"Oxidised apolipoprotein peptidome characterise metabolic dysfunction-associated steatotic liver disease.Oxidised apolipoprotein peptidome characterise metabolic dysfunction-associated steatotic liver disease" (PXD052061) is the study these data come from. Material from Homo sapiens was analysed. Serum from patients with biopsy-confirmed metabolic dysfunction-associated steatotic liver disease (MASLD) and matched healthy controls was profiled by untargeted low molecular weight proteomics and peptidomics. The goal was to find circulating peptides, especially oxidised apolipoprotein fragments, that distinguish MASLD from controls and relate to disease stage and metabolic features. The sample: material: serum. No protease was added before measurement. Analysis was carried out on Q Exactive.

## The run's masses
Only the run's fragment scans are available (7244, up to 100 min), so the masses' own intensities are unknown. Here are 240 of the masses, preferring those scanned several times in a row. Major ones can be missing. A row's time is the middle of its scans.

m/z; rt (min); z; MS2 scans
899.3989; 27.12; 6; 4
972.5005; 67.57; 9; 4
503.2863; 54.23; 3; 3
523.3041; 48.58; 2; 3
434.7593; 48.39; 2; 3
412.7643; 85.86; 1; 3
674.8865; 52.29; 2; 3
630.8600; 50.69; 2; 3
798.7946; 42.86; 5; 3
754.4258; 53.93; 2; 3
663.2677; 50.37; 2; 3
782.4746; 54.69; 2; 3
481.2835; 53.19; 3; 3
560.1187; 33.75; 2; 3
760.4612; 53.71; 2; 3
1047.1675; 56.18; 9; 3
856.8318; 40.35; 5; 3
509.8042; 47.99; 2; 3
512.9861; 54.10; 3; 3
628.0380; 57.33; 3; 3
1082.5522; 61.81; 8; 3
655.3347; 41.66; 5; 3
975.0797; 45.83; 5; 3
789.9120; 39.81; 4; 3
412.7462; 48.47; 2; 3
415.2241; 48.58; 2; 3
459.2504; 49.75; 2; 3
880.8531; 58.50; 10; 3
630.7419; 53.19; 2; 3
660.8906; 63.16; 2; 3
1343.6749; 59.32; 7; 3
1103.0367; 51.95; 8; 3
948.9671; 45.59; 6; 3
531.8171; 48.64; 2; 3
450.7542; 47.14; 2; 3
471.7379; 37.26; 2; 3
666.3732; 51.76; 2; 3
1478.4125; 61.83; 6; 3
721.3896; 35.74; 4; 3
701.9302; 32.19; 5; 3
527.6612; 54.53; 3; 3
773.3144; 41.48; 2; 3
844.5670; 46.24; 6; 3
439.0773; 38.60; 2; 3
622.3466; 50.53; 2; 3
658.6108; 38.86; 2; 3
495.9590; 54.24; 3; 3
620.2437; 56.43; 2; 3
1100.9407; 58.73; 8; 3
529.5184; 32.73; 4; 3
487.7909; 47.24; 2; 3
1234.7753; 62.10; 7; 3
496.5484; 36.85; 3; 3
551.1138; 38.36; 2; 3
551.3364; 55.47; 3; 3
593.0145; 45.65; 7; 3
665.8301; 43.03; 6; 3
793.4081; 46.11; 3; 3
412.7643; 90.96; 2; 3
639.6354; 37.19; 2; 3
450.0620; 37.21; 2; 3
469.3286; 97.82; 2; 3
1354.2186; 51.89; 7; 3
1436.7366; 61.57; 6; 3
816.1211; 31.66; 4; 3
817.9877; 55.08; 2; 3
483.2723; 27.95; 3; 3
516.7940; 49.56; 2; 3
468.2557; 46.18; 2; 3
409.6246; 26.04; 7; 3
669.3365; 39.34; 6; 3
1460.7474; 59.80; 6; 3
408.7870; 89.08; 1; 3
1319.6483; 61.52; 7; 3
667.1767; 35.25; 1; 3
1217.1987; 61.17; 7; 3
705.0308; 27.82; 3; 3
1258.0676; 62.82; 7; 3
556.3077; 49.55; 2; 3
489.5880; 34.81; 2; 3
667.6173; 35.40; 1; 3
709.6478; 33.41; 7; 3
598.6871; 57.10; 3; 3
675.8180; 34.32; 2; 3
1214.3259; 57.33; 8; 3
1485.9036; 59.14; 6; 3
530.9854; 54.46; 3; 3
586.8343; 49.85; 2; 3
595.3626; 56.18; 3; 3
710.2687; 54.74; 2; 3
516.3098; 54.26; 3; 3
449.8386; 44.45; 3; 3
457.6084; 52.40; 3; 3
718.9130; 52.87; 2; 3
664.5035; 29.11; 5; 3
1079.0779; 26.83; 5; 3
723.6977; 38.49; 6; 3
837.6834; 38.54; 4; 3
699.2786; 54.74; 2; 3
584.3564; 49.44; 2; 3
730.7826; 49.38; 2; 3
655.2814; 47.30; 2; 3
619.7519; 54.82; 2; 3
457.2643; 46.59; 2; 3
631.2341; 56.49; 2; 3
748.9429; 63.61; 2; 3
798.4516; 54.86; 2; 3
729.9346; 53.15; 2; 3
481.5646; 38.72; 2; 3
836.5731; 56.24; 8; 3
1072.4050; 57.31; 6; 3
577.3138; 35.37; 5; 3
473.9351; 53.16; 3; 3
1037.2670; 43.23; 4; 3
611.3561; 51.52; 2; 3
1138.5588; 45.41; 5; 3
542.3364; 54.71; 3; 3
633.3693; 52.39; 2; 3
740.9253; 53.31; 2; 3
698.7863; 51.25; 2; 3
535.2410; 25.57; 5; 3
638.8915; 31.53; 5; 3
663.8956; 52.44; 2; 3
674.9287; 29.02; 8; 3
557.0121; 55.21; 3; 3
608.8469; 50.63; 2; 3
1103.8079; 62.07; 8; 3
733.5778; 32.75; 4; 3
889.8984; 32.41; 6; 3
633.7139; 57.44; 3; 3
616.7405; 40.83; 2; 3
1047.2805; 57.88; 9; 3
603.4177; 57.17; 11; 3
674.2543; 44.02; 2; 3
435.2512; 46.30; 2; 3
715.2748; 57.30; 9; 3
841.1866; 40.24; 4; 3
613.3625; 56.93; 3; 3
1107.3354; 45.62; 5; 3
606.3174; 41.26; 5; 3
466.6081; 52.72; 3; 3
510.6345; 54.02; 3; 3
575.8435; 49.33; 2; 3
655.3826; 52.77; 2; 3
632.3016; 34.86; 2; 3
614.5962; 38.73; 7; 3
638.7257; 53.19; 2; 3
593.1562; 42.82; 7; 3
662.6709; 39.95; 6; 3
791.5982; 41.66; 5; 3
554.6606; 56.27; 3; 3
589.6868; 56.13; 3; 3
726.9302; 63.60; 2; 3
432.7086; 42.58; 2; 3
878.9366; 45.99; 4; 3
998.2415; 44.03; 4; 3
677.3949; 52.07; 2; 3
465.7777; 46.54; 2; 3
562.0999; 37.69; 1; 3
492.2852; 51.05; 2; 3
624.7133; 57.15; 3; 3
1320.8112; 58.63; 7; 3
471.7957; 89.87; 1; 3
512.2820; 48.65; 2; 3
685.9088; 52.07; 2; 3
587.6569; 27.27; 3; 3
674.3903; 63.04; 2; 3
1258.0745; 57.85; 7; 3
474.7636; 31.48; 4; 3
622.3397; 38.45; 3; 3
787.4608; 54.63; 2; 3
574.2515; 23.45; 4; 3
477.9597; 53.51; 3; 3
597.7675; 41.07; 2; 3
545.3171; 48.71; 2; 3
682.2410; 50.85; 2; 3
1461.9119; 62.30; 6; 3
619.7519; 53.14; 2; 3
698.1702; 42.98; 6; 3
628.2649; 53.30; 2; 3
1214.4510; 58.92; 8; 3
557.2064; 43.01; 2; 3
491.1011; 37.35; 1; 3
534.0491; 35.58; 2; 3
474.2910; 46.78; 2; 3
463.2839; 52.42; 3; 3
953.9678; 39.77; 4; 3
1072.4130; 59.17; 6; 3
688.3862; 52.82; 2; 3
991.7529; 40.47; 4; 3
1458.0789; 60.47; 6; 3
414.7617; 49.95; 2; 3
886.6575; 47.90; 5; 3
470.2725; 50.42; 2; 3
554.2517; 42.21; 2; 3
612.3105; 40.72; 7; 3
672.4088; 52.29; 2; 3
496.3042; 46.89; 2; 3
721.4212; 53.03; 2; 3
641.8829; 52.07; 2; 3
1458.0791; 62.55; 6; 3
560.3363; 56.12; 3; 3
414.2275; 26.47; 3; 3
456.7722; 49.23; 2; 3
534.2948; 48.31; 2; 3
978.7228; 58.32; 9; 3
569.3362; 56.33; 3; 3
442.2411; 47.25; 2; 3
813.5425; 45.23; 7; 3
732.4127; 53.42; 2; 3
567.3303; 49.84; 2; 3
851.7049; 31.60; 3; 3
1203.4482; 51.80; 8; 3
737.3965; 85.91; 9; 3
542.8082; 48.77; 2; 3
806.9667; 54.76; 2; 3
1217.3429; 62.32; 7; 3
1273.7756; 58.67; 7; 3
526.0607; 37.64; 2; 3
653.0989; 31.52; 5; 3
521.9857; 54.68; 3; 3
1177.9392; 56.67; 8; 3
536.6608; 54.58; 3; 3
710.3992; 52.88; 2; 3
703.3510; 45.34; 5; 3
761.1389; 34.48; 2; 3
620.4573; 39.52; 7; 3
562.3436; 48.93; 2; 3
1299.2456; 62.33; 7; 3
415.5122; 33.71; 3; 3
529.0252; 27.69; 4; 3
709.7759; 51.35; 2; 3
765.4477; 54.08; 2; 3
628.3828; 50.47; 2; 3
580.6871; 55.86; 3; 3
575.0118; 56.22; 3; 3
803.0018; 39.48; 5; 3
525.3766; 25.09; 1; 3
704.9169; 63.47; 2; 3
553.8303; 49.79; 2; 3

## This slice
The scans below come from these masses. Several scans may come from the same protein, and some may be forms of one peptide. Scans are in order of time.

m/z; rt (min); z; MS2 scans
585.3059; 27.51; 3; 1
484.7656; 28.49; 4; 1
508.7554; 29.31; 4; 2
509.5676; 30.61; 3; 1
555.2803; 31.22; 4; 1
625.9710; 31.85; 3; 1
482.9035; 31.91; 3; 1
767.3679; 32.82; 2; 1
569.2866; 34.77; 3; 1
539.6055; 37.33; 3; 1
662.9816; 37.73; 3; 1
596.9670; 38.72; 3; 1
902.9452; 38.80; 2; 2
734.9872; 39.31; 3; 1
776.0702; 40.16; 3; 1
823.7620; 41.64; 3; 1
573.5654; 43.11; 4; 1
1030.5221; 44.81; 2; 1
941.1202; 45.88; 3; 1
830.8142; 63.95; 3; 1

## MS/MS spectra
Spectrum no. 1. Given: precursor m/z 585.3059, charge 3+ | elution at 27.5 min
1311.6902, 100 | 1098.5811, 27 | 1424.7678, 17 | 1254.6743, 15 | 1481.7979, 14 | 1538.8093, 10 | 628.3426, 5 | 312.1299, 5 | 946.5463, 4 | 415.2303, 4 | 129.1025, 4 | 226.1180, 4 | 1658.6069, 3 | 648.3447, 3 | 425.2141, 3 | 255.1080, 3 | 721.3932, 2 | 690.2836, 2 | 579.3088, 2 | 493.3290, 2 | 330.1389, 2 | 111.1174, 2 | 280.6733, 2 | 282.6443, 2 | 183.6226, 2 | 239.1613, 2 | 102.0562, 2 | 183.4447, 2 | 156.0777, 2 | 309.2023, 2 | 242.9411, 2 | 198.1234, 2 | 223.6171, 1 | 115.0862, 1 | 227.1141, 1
Peak annotations:
1098.5811,y12
1254.6743,y14
1311.6902,y15
1424.7678,y16
1481.7979,y17
1538.8093,y18
330.1389,b5
255.1080,b4-H2O
312.1299,b5-H2O
425.2141,b6-H2O
579.3088,prec-H2O³⁺
Candidates: {"GGTGGIGGVGGTGGVGNRAPR": "highly likely, 90%"}

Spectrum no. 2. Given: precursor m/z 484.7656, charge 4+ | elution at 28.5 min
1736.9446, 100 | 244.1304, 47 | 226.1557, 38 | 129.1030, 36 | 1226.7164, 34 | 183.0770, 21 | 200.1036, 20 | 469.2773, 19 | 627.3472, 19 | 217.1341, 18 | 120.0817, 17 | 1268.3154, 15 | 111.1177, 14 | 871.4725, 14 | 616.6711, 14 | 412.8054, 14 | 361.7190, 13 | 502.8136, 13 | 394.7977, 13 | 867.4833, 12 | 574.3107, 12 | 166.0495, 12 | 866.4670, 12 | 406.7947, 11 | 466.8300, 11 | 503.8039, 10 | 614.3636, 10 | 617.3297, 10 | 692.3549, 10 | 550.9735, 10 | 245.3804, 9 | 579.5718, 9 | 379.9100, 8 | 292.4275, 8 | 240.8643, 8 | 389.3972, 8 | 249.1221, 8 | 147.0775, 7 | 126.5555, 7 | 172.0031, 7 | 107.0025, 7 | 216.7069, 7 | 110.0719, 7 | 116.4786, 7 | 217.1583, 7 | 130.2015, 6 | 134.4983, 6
Peak annotations:
147.0775,y1
244.1304,y2
469.2773,y4
627.3472,y6
871.4725,y8
1736.9446,y17
200.1036,b2
183.0770,b2-NH3
120.0817,immonium F
Candidates: {"AQSGPVRSGPKPFSAPKPQ": "highly likely, 90%"}

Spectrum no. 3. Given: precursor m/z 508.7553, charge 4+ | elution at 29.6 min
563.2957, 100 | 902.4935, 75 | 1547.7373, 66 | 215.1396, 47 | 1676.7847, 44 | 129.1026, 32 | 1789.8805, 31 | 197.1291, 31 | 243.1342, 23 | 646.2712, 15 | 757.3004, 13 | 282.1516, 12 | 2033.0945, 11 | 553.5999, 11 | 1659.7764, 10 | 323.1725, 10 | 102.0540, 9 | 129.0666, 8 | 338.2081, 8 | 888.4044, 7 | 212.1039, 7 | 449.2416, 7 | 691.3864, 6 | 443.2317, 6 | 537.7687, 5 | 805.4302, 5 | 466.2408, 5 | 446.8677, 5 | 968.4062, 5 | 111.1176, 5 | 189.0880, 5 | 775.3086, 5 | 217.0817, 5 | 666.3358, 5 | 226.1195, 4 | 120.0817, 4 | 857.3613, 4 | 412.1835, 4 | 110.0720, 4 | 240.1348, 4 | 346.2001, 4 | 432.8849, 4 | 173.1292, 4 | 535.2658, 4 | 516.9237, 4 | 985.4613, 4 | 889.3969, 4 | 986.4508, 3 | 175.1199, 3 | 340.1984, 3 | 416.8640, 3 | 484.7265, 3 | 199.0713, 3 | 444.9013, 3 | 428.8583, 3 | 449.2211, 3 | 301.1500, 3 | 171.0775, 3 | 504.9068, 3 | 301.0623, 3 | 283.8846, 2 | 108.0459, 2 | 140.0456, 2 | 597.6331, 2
Peak annotations:
175.1199,y1
466.2408,y4
563.2957,y5
282.1516,y5²⁺
691.3864,y6
346.2001,y6²⁺
805.4302,y7
902.4935,y8
537.7687,y10²⁺
666.3358,y12²⁺
1547.7373,y14
1676.7847,y15
1789.8805,y16
243.1342,b2
449.2211,y4-NH3
443.2317,y8-NH3²⁺
1659.7764,y15-NH3
338.2081,b3-H2O
102.0540,a1
215.1396,a2
189.0880,internal ES-CO
199.0713,internal ES-H2O
212.1039,internal PN
217.0817,internal ES
301.1500,internal KGD
340.1984,internal PNK
120.0817,immonium F
Candidates: {"EILESEEKGDPNKPSGFR": "almost certain, 99%"}

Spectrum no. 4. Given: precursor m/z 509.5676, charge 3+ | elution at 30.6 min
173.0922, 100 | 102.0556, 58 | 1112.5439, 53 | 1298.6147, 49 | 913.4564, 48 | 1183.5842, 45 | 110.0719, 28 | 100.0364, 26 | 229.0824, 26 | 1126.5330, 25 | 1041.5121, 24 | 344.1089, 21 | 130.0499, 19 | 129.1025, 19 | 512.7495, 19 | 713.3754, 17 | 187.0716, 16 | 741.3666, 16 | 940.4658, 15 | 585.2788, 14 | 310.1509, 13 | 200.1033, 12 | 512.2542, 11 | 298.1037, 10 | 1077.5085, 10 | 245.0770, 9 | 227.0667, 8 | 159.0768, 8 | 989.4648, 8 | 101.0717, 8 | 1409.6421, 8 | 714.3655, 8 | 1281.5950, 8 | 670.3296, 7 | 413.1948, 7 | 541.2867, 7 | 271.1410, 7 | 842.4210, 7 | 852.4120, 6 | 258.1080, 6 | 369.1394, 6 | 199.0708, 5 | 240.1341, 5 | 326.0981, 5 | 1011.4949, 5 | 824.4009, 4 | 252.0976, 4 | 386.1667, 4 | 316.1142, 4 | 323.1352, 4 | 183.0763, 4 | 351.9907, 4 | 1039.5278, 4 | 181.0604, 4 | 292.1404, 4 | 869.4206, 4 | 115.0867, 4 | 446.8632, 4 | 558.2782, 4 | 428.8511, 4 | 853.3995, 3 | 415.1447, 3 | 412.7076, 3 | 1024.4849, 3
Peak annotations:
173.0922,y2
310.1509,y3
585.2788,y5
713.3754,y6
842.4210,y7
913.4564,y8
1041.5121,y9
1112.5439,y10
1183.5842,y11
1298.6147,y12
229.0824,b2
344.1089,b3
415.1447,b4
292.1404,y3-H2O
824.4009,y7-H2O
412.7076,y7-H2O²⁺
413.1948,y7-NH3²⁺
1024.4849,y9-NH3
512.2542,y9-H2O²⁺
512.7495,y9-NH3²⁺
1281.5950,y12-NH3
1409.6421,y13-H2O
326.0981,b3-H2O
316.1142,a3
159.0768,internal DA-CO
187.0716,internal DA
200.1033,internal AQ
227.0667,internal ED-H2O
245.0770,internal ED
258.1080,internal DAA
271.1410,internal AAQ
386.1667,internal DAAQ
541.2867,internal KFQH
101.0717,immonium Q
102.0556,immonium E
110.0719,immonium H
Candidates: {"(ac)-GEDAAQAEKFQHPG": "almost certain, 99%"}

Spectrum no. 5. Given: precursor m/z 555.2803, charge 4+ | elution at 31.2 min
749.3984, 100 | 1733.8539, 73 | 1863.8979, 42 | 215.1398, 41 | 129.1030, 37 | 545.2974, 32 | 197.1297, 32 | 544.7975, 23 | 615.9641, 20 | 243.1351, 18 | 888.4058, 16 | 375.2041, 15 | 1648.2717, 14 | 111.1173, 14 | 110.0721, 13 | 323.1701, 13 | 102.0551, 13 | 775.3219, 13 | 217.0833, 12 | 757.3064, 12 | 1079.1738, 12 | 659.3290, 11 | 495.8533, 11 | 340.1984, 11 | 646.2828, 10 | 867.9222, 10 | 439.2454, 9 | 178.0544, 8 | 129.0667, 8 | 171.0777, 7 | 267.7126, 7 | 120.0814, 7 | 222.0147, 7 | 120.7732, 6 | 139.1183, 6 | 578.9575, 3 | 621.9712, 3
Relative to scan 3, the neutral mass is about 186.10 Da heavier. Shared peaks include scan 3's b2. Moved by the same mass, divided by the ion's charge: scan 3's y5 to 749.3984 (y7 here), y5²⁺ to 375.2041 (y7²⁺ here), y6²⁺ to 439.2454 (y8²⁺ here), y14 to 1733.8539 (y16 here).
Peak annotations:
749.3984,y7
375.2041,y7²⁺
439.2454,y8²⁺
544.7975,y10²⁺
1733.8539,y16
659.3290,y18³⁺
243.1351,b2
102.0551,a1
215.1398,a2
217.0833,internal ES
340.1984,internal PNK
120.0814,immonium F
Candidates: {"EILESEEKGDPNKPSGFRSV": "highly likely, 90%"}

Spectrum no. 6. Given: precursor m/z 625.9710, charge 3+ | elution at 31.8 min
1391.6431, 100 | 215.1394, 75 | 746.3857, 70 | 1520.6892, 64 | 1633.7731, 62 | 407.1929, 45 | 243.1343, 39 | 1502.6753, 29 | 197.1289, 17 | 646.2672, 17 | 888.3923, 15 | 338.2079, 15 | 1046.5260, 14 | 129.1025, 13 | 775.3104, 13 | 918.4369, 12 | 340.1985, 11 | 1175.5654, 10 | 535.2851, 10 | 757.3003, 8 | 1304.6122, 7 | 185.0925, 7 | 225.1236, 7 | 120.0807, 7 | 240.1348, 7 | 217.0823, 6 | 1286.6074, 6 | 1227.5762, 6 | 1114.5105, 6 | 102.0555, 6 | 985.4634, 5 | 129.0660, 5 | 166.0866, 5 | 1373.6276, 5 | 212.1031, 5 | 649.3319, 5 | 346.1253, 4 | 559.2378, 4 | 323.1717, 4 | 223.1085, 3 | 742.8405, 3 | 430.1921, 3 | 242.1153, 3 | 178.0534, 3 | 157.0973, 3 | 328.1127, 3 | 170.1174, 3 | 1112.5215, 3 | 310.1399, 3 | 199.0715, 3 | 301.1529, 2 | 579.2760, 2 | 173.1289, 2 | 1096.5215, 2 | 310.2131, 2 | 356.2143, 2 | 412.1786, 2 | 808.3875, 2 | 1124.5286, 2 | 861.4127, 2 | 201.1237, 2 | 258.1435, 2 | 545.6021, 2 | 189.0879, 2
Against scan 3, this peptide measures about 156.10 Da lighter. Shared peaks include that scan's b2. Moved by the same mass: that scan's y4 to 310.1399 (y3 here), y5 to 407.1929 (y4 here), y6 to 535.2851 (y5 here), y7 to 649.3319 (y6 here), y8 to 746.3857 (y7 here).
Peak annotations:
166.0866,y1
223.1085,y2
310.1399,y3
407.1929,y4
535.2851,y5
649.3319,y6
746.3857,y7
861.4127,y8
918.4369,y9
1046.5260,y10
1175.5654,y11
1304.6122,y12
1391.6431,y13
1520.6892,y14
1633.7731,y15
243.1343,b2
356.2143,b3
1227.5762,b11
1286.6074,y12-H2O
1373.6276,y13-H2O
1502.6753,y14-H2O
808.3875,y15-H2O²⁺
225.1236,b2-H2O
338.2079,b3-H2O
1112.5215,b10-H2O
102.0555,a1
215.1394,a2
157.0973,internal PS-CO
185.0925,internal PS
189.0879,internal ES-CO
199.0715,internal ES-H2O
212.1031,internal PN
217.0823,internal ES
240.1348,internal EK-H2O
242.1153,internal PSG
258.1435,internal EK
301.1529,internal KGD
328.1127,internal ESE-H2O
340.1985,internal PNK
346.1253,internal ESE
430.1921,internal EKGD
120.0807,immonium F
Candidates: {"EILESEEKGDPNKPSGF": "almost certain, 99%"}

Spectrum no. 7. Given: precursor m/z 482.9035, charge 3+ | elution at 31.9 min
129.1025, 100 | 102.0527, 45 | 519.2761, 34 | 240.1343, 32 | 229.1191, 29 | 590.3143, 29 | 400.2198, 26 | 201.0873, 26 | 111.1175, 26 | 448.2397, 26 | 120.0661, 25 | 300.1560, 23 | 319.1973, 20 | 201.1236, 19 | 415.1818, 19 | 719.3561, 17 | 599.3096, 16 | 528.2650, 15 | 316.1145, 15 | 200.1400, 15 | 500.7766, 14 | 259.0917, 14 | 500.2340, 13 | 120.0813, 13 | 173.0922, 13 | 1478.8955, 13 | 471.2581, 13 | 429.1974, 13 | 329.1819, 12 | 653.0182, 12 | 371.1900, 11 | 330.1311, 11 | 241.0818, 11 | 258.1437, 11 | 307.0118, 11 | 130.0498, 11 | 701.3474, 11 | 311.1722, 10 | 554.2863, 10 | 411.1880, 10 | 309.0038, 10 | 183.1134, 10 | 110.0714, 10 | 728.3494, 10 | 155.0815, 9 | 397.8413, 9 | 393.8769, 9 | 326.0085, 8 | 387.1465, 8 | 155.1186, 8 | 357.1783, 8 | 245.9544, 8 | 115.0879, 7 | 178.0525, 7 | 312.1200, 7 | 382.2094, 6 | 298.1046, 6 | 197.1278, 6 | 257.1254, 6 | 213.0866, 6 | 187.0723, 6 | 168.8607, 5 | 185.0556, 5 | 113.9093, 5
Peak annotations:
120.0661,y1
319.1973,y3
448.2397,y4
519.2761,y5
590.3143,y6
719.3561,y7
229.1191,b2
415.1818,b4
528.2650,b5
728.3494,b7
173.0922,y2-H2O
701.3474,y7-H2O
201.1236,a2
258.1437,a3
298.1046,internal EGE-H2O
300.1560,internal GEI
311.1722,internal AEK-H2O
312.1200,internal AEE-H2O
316.1145,internal EGE
329.1819,internal AEK
330.1311,internal AEE
371.1900,internal GEIA
400.2198,internal AAEK
429.1974,internal EGEI
Candidates: {"VEGEIAEEAAEKAT": "almost certain, 99%"}

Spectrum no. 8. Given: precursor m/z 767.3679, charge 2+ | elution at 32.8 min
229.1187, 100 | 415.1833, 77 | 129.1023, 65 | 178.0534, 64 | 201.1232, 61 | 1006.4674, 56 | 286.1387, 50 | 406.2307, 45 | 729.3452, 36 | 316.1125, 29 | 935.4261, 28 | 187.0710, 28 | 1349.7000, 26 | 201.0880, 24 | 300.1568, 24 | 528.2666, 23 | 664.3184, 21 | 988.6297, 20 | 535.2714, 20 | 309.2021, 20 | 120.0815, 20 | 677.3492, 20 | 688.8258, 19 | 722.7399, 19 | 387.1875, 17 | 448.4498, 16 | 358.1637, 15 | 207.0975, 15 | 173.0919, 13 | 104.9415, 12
Against scan 7, this peptide measures about 87.03 Da heavier. Shared peaks include that scan's b2, b4 and b5. Moved by the same mass: that scan's y1 to 207.0975 (y2 here), y3 to 406.2307 (y4 here), y4 to 535.2714 (y5 here), y6 to 677.3492 (y7 here).
Peak annotations:
207.0975,y2
406.2307,y4
535.2714,y5
677.3492,y7
935.4261,y9
1006.4674,y10
229.1187,b2
286.1387,b3
415.1833,b4
528.2666,b5
664.3184,b13²⁺
201.1232,a2
387.1875,a4
173.0919,internal AT
187.0710,internal EG
201.0880,internal AE
300.1568,internal GEI
316.1125,internal EGE
Candidates: {"VEGEIAEEAAEKATS": "almost certain, 99%"}

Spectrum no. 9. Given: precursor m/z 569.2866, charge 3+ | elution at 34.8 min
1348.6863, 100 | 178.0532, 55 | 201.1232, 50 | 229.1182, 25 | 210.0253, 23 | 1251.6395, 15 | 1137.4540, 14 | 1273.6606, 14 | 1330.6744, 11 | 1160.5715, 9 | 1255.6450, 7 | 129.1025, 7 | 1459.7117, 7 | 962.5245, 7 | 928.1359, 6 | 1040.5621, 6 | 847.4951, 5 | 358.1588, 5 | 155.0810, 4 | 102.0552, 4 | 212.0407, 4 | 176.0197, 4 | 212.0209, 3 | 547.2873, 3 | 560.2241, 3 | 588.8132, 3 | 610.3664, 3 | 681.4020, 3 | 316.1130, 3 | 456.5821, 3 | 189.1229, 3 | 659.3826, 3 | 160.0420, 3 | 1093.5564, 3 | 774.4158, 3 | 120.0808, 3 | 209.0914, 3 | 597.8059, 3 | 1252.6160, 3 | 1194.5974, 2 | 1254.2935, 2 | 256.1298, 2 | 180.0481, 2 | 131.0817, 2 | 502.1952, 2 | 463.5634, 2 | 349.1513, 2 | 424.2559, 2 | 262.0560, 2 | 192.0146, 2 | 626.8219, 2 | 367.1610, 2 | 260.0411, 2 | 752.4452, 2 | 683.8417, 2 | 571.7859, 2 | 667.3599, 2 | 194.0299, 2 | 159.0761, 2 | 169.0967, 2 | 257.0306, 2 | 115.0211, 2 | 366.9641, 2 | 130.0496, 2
Peak annotations:
189.1229,y2
847.4951,y8
424.2559,y8²⁺
962.5245,y9
1093.5564,y10
547.2873,y10²⁺
1194.5974,y11
597.8059,y11²⁺
1251.6395,y12
1348.6863,y13
229.1182,b2
358.1588,b3
588.8132,y11-H2O²⁺
1330.6744,y13-H2O
1459.7117,y14-H2O
201.1232,a2
131.0817,internal GT-CO
155.0810,internal PG
159.0761,internal GT
256.1298,internal PGT
502.1952,internal PGTMD
102.0552,immonium E
Candidates: {"DLEPGTMDSIRSSKLG": "almost certain, 99%"}

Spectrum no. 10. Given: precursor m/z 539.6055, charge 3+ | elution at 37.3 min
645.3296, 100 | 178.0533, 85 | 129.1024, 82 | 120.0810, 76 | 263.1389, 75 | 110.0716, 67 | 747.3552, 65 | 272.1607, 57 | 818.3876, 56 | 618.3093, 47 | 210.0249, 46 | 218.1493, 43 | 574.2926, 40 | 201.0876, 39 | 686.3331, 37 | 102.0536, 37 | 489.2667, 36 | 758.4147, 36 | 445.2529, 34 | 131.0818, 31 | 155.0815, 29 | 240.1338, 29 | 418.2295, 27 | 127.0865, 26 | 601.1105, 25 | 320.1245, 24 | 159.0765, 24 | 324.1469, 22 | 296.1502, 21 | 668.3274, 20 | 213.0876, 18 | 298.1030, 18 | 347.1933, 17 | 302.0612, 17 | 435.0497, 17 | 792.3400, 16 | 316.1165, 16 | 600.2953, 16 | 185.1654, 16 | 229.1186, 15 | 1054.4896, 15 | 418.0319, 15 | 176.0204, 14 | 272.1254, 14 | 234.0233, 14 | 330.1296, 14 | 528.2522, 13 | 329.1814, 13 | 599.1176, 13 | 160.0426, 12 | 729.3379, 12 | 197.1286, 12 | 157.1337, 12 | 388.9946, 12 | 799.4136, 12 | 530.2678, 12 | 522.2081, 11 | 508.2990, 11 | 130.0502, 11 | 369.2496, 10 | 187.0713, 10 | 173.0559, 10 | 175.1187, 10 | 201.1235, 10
Peak annotations:
218.1493,y2
347.1933,y3
418.2295,y4
489.2667,y5
618.3093,y6
747.3552,y7
818.3876,y8
159.0765,b2
272.1607,b3
686.3331,b7
799.4136,b8
201.1235,y2-NH3
329.1814,y3-H2O
600.2953,y6-H2O
729.3379,y7-H2O
668.3274,b7-H2O
131.0818,a2
272.1254,internal EAA
298.1030,internal EGE-H2O
316.1165,internal EGE
330.1296,internal AEE
102.0536,immonium E
Candidates: {"SALVEGEIAEEAAEKA": "almost certain, 99%"}

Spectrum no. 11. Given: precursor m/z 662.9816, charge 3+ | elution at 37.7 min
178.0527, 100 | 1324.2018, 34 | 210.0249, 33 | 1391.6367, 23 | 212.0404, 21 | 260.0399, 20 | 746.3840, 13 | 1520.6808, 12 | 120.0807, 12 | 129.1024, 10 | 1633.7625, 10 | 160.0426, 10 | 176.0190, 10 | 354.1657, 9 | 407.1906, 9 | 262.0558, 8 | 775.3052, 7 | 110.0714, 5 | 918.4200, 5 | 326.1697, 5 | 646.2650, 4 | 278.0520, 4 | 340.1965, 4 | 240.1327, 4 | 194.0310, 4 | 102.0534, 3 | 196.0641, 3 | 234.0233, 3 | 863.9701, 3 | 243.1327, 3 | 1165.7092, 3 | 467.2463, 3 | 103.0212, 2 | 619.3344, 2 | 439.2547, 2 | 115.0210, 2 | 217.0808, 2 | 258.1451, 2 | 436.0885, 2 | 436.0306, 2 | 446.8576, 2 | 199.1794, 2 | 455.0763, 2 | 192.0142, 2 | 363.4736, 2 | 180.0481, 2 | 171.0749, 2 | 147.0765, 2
Compared with scan 6, this peptide measures about 111.03 Da heavier. Shared peaks include scan 6's y4, y7, y9, y13, y14 and y15. Shifted by that mass: scan 6's b2 to 354.1657 (b3 here), b3 to 467.2463 (b4 here).
Peak annotations:
407.1906,y4
746.3840,y7
918.4200,y9
1391.6367,y13
1520.6808,y14
1633.7625,y15
354.1657,b3
467.2463,b4
326.1697,a3
439.2547,a4
340.1965,internal PNK
102.0534,immonium E
120.0807,immonium F
Candidates: {"(pyro)-QEILESEEKGDPNKPSGF": "highly likely, 90%"}

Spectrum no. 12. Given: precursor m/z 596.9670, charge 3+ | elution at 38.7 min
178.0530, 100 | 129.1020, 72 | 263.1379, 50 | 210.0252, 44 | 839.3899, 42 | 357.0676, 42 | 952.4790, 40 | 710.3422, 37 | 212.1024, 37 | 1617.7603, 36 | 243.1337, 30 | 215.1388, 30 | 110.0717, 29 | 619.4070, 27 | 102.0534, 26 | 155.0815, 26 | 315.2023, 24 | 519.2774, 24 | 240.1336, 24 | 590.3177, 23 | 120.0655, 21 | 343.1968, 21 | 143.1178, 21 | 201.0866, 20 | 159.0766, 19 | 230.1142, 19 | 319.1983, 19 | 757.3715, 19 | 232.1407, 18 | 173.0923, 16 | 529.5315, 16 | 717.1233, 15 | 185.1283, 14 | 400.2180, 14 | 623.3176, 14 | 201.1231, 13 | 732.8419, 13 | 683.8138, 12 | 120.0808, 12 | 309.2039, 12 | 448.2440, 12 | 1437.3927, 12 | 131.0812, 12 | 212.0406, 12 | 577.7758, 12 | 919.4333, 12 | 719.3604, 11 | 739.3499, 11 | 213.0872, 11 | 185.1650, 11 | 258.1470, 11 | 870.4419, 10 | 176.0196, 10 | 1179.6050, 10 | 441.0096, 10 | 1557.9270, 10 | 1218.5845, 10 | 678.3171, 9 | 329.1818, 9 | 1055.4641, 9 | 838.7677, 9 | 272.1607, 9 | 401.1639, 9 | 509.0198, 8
Compared with scan 10, this peptide measures about 172.08 Da heavier. Moved by the same mass: that scan's y3 to 519.2774 (y5 here), y4 to 590.3177 (y6 here), y7 to 919.4333 (y9 here).
Peak annotations:
120.0655,y1
319.1983,y3
448.2440,y4
519.2774,y5
590.3177,y6
719.3604,y7
919.4333,y9
1218.5845,y12
159.0766,b2
230.1142,b3
343.1968,b4
757.3715,b8
102.0534,y1-H2O
173.0923,y2-H2O
212.1024,b3-H2O
739.3499,b8-H2O
131.0812,a2
315.2023,a4
272.1607,internal SAL
329.1818,internal AEK
400.2180,internal AAEK
401.1639,internal AEEA
Candidates: {"ASALVEGEIAEEAAEKAT": "almost certain, 99%"}

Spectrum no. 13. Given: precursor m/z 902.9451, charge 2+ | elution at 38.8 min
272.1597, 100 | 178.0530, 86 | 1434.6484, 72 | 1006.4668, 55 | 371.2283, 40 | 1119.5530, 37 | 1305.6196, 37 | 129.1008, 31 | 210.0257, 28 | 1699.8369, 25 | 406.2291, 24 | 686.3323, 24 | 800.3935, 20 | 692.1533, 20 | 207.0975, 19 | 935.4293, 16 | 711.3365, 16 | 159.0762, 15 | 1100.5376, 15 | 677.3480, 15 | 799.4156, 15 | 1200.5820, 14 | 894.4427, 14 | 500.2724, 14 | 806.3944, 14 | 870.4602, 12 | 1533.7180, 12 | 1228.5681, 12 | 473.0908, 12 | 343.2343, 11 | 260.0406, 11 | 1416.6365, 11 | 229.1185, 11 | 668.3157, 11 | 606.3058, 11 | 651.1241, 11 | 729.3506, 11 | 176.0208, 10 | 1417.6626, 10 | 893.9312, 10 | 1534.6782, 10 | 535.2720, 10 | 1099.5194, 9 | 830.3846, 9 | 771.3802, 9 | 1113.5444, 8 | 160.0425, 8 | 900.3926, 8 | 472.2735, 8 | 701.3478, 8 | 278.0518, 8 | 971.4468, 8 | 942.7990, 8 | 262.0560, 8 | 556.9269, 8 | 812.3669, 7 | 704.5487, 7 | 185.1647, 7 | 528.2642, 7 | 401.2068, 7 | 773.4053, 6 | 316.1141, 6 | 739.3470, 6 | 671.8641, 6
Compared with scan 10, this peptide measures about 188.08 Da heavier. Recurring here: that scan's b2, b3, b7 and b8. Moved by the same mass: scan 10's y2 to 406.2291 (y4 here), y3 to 535.2720 (y5 here), y4 to 606.3058 (y6 here), y5 to 677.3480 (y7 here), y6 to 806.3944 (y8 here).
Peak annotations:
207.0975,y2
406.2291,y4
535.2720,y5
606.3058,y6
677.3480,y7
806.3944,y8
935.4293,y9
1006.4668,y10
1119.5530,y11
1305.6196,y13
1434.6484,y14
1533.7180,y15
159.0762,b2
272.1597,b3
371.2283,b4
500.2724,b5
686.3323,b7
799.4156,b8
870.4602,b9
1699.8369,b17
1416.6365,y14-H2O
668.3157,b7-H2O
343.2343,a4
472.2735,a5
893.9312,prec-H2O²⁺
894.4427,prec-NH3²⁺
229.1185,internal VE
316.1141,internal EGE
Candidates: {"SALVEGEIAEEAAEKATS": "almost certain, 99%"}

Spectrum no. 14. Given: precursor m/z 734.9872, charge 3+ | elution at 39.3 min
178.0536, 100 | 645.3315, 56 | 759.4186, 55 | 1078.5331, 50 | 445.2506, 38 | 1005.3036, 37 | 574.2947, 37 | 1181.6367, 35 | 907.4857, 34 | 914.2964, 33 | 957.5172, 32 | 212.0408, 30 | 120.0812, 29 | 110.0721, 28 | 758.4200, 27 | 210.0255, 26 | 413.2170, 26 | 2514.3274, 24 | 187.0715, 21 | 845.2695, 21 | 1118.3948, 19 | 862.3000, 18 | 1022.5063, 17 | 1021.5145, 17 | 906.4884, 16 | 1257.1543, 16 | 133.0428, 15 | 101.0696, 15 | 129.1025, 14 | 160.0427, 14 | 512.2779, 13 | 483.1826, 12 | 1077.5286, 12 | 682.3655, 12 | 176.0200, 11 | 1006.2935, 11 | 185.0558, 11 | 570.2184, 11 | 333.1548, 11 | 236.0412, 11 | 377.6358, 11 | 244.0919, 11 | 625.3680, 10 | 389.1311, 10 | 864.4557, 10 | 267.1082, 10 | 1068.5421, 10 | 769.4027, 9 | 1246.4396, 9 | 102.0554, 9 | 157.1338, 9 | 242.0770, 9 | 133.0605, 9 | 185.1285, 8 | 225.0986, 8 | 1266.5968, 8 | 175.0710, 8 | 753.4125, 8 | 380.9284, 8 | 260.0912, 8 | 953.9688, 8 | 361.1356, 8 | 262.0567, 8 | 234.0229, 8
Peak annotations:
413.2170,y4
512.2779,y5
625.3680,y6
753.4125,y7
957.5172,y9
267.1082,b2
483.1826,b4
570.2184,b5
845.2695,b7
1005.3036,b8
1118.3948,b9
1246.4396,b10
1068.5421,y10-NH3
1181.6367,y11-NH3
333.1548,internal QGF
101.0696,immonium Q
102.0554,immonium E
110.0721,immonium H
120.0812,immonium F
133.0428,immonium C(cam)
Candidates: {"HESESC(cam)DC(cam)LQGFQIVHSLG": "almost certain, 99%"}

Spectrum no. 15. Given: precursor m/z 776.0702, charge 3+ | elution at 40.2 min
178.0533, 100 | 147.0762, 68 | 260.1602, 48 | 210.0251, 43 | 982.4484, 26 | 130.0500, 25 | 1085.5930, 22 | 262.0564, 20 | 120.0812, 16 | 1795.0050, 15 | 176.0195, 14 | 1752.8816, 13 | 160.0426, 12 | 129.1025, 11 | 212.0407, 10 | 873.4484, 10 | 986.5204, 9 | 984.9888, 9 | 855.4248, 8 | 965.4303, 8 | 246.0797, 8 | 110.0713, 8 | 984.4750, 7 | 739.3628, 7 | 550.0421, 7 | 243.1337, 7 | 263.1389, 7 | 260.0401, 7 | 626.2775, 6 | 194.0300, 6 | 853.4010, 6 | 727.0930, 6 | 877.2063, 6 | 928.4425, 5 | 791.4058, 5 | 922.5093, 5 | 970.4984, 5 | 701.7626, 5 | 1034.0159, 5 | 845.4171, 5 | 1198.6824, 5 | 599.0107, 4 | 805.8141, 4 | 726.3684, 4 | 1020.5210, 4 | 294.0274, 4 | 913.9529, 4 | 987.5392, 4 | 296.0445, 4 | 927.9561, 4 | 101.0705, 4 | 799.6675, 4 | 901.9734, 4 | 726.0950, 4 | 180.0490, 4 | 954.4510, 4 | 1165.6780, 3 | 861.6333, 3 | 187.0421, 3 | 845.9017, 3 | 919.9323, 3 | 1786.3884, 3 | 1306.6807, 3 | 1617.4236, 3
Peak annotations:
147.0762,y1
260.1602,y2
626.2775,b5
739.3628,b6
853.4010,b7
982.4484,b8
927.9561,b16²⁺
1034.0159,b18²⁺
130.0500,y1-NH3
243.1337,y2-NH3
970.4984,y17-H2O²⁺
965.4303,b8-NH3
845.4171,b15-H2O²⁺
845.9017,b15-NH3²⁺
954.4510,a8
101.0705,immonium Q
120.0812,immonium F
Candidates: {"(pyro)-QEKQELNEPPKQSTSFLVLQ": "highly likely, 90%"}

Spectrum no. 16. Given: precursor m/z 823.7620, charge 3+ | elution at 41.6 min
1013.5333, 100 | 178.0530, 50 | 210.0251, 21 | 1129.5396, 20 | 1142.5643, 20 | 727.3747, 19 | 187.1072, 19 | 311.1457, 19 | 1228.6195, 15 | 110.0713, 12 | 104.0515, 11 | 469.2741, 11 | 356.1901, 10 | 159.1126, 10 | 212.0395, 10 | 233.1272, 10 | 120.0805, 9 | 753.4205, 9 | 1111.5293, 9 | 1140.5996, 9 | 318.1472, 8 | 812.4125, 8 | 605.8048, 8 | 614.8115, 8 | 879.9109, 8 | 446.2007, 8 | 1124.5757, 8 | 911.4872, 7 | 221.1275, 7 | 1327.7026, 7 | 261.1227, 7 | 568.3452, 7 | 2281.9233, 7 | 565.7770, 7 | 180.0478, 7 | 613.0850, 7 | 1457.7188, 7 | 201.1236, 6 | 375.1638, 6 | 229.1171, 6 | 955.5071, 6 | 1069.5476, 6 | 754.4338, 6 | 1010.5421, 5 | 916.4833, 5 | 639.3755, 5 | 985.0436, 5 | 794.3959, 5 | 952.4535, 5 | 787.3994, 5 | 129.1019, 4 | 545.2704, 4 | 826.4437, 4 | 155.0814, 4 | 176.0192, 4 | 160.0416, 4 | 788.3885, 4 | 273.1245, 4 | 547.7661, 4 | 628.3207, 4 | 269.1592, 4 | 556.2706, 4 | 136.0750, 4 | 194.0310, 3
Peak annotations:
269.1592,y2
356.1901,y3
469.2741,y4
568.3452,y5
639.3755,y6
753.4205,y7
916.4833,y8
1013.5333,y9
1142.5643,y10
187.1072,b2
318.1472,b3
727.3747,b7
826.4437,b8
1129.5396,b11
1228.6195,b12
614.8115,b12²⁺
1124.5757,y10-H2O
1111.5293,b11-H2O
556.2706,b11-H2O²⁺
605.8048,b12-H2O²⁺
159.1126,a2
201.1236,internal TV
229.1171,internal VE
233.1272,internal PY-CO
261.1227,internal PY
375.1638,internal PYN
446.2007,internal PYNA
545.2704,internal PYNAV
104.0515,immonium M
110.0713,immonium H
136.0750,immonium Y
Candidates: {"SVMPSPKVSDTVVEPYNAVLSIH": "almost certain, 99%"}

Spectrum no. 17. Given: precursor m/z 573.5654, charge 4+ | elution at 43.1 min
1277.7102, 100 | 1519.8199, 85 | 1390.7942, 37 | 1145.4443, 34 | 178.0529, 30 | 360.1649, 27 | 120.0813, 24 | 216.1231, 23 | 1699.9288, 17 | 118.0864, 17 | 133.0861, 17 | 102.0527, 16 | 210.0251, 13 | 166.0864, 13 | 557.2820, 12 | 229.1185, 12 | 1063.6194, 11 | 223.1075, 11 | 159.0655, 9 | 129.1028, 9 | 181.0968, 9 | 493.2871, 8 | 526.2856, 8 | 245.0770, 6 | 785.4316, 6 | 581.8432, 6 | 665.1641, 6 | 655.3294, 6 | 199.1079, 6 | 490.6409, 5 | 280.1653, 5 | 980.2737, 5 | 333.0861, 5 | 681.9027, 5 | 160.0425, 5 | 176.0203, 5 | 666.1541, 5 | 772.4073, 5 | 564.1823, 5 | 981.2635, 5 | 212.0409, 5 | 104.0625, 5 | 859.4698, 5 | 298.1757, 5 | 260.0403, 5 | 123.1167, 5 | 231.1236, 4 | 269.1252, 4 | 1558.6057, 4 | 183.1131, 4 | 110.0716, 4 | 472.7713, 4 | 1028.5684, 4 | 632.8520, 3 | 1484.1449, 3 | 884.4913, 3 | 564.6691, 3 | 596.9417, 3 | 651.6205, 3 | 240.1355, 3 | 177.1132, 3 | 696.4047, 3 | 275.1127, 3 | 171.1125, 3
Peak annotations:
118.0864,y1
772.4073,y7
493.2871,b5
1063.6194,b10
581.8432,b11²⁺
1277.7102,b12
1390.7942,b13
1519.8199,b14
859.4698,b16²⁺
229.1185,y2-H2O
240.1355,b3-NH3
1699.9288,b16-H2O
171.1125,internal AV
181.0968,internal PT-H2O
199.1079,internal PT
245.0770,internal DE
280.1653,internal PTV-H2O
298.1757,internal PTV
526.2856,internal PTVID
655.3294,internal PTVIDE
110.0716,immonium H
120.0813,immonium F
Candidates: {"AGKHVPRAVFVDLEPTVIDEV": "highly likely, 90%"}

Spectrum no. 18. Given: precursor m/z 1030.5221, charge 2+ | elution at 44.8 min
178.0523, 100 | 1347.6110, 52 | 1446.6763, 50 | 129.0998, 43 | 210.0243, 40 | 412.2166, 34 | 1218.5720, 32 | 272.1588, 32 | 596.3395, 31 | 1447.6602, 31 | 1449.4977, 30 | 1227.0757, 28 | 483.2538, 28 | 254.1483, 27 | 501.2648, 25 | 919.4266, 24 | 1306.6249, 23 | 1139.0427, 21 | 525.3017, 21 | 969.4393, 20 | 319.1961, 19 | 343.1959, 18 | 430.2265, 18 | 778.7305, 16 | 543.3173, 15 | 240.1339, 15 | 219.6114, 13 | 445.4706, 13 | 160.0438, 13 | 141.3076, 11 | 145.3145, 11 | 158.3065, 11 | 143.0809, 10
Against scan 12, this peptide measures about 271.15 Da heavier. Recurring here: that scan's y3, y9 and y12. Moved by the same mass: that scan's b2 to 430.2265 (b5 here), b3 to 501.2648 (b6 here).
Peak annotations:
319.1961,y3
919.4266,y9
1218.5720,y12
1347.6110,y13
1446.6763,y14
272.1588,b3
343.1959,b4
430.2265,b5
501.2648,b6
254.1483,b3-H2O
412.2166,b5-H2O
483.2538,b6-H2O
596.3395,b7-H2O
143.0809,internal AA
Candidates: {"ASLASALVEGEIAEEAAEKAT": "highly likely, 90%"}

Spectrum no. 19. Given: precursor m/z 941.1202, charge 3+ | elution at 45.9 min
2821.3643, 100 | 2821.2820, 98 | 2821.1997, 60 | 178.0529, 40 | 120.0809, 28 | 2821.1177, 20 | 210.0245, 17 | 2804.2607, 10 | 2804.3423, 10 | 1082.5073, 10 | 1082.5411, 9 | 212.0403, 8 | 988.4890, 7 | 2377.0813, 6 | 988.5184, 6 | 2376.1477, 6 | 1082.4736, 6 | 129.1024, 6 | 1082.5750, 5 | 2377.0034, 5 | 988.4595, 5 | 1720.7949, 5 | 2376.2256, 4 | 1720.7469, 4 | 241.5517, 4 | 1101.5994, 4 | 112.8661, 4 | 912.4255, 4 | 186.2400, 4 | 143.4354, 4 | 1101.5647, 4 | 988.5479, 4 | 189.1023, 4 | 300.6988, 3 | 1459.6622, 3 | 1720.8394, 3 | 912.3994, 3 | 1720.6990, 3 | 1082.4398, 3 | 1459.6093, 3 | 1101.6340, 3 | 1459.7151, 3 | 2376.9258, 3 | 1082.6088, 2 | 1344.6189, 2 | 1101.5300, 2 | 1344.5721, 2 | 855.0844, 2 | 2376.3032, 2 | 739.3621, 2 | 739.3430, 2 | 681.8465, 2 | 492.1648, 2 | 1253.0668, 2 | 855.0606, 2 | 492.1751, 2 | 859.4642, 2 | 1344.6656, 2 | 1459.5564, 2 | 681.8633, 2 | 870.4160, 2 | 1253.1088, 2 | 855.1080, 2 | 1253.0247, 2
Peak annotations:
859.4642,y7
988.5184,y8
1101.5994,y9
681.8465,y11²⁺
739.3621,y12²⁺
870.4160,y14²⁺
912.4255,b8
1082.5411,b10
1344.6189,b12
1459.6622,b13
1720.7469,b15
2376.1477,b20
1344.6656,y11-H2O
1459.7151,y12-H2O
2821.3643,prec
120.0809,immonium F
Candidates: {"(pyro)-QLPFRGDDGIFDDNFIEERKQGLE": "highly likely, 90%"}

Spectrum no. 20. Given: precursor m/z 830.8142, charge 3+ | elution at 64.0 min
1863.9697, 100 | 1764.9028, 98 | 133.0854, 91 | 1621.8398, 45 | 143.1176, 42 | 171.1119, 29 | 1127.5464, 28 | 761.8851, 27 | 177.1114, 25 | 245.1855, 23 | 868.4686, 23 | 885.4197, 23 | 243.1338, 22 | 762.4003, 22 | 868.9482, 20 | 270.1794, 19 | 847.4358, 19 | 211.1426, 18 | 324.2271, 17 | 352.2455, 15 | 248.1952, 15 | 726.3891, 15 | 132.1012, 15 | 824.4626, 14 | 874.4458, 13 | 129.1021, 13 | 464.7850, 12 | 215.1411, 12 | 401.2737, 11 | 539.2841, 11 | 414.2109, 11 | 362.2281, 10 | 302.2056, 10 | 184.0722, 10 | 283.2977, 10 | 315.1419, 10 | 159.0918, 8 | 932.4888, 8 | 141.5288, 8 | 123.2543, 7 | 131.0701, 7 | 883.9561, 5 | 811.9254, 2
Peak annotations:
132.1012,y1
245.1855,y2
302.2056,y3
401.2737,y4
243.1338,b2
1127.5464,b10
847.4358,b15²⁺
1764.9028,b16
1863.9697,b17
932.4888,b17²⁺
874.4458,b16-NH3²⁺
270.1794,internal LVG
315.1419,internal WGA
324.2271,internal IPL
414.2109,internal WGAV
159.0918,immonium W
Candidates: {"LEPSQDEKSIPLIWGAVLLVGLL": "highly likely, 90%"}

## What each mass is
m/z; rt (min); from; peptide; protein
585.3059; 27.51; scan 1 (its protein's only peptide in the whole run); GGTGGIGGVGGTGGVGNRAPR; MMRN1 (rests on one peptide)
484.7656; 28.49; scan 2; AQSGPVRSGPKPFSAPKPQ; CAP1
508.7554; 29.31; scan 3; EILESEEKGDPNKPSGFR; PDLIM1
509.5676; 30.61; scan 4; (ac)-GEDAAQAEKFQHPG; CAVIN2
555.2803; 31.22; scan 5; EILESEEKGDPNKPSGFRSV; PDLIM1
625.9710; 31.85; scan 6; EILESEEKGDPNKPSGF; PDLIM1
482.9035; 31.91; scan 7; VEGEIAEEAAEKAT; CAVIN2
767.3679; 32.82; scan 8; VEGEIAEEAAEKATS; CAVIN2
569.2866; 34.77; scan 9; DLEPGTMDSIRSSKLG; TUBB1
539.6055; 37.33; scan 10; SALVEGEIAEEAAEKA; CAVIN2
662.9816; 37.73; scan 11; (pyro)-QEILESEEKGDPNKPSGF; PDLIM1
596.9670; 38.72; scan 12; ASALVEGEIAEEAAEKAT; CAVIN2
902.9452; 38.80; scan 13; SALVEGEIAEEAAEKATS; CAVIN2
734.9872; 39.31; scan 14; HESESC(cam)DC(cam)LQGFQIVHSLG; TUBB1
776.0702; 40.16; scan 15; (pyro)-QEKQELNEPPKQSTSFLVLQ; PDLIM1
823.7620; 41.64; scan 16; SVMPSPKVSDTVVEPYNAVLSIH; TUBB1
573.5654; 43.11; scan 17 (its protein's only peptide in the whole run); AGKHVPRAVFVDLEPTVIDEV; TUBA1A (or a close relative) (rests on one peptide)
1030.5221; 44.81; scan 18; ASLASALVEGEIAEEAAEKAT; CAVIN2
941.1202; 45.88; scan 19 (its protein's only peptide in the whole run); (pyro)-QLPFRGDDGIFDDNFIEERKQGLE; SNX3 (rests on one peptide)
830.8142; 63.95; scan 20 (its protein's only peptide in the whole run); LEPSQDEKSIPLIWGAVLLVGLL; TREML1 (rests on one peptide)

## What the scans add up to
- Scans 3, 5, 6, 11 and 15: 5 peptides of PDZ and LIM domain protein 1 (PDLIM1, O00151). These scans cover residues 201-240 of its 329 residues.
- Scans 4, 7, 8, 10, 12, 13 and 18: 7 peptides of Caveolae-associated protein 2 (CAVIN2, O95810). These scans cover residues 2-15 and 340-361 of its 425 residues.
- Scans 9, 14 and 16: 3 peptides of Tubulin beta-1 chain (TUBB1, Q9H4B7). These scans cover residues 67-82, 122-140 and 168-190 of its 451 residues.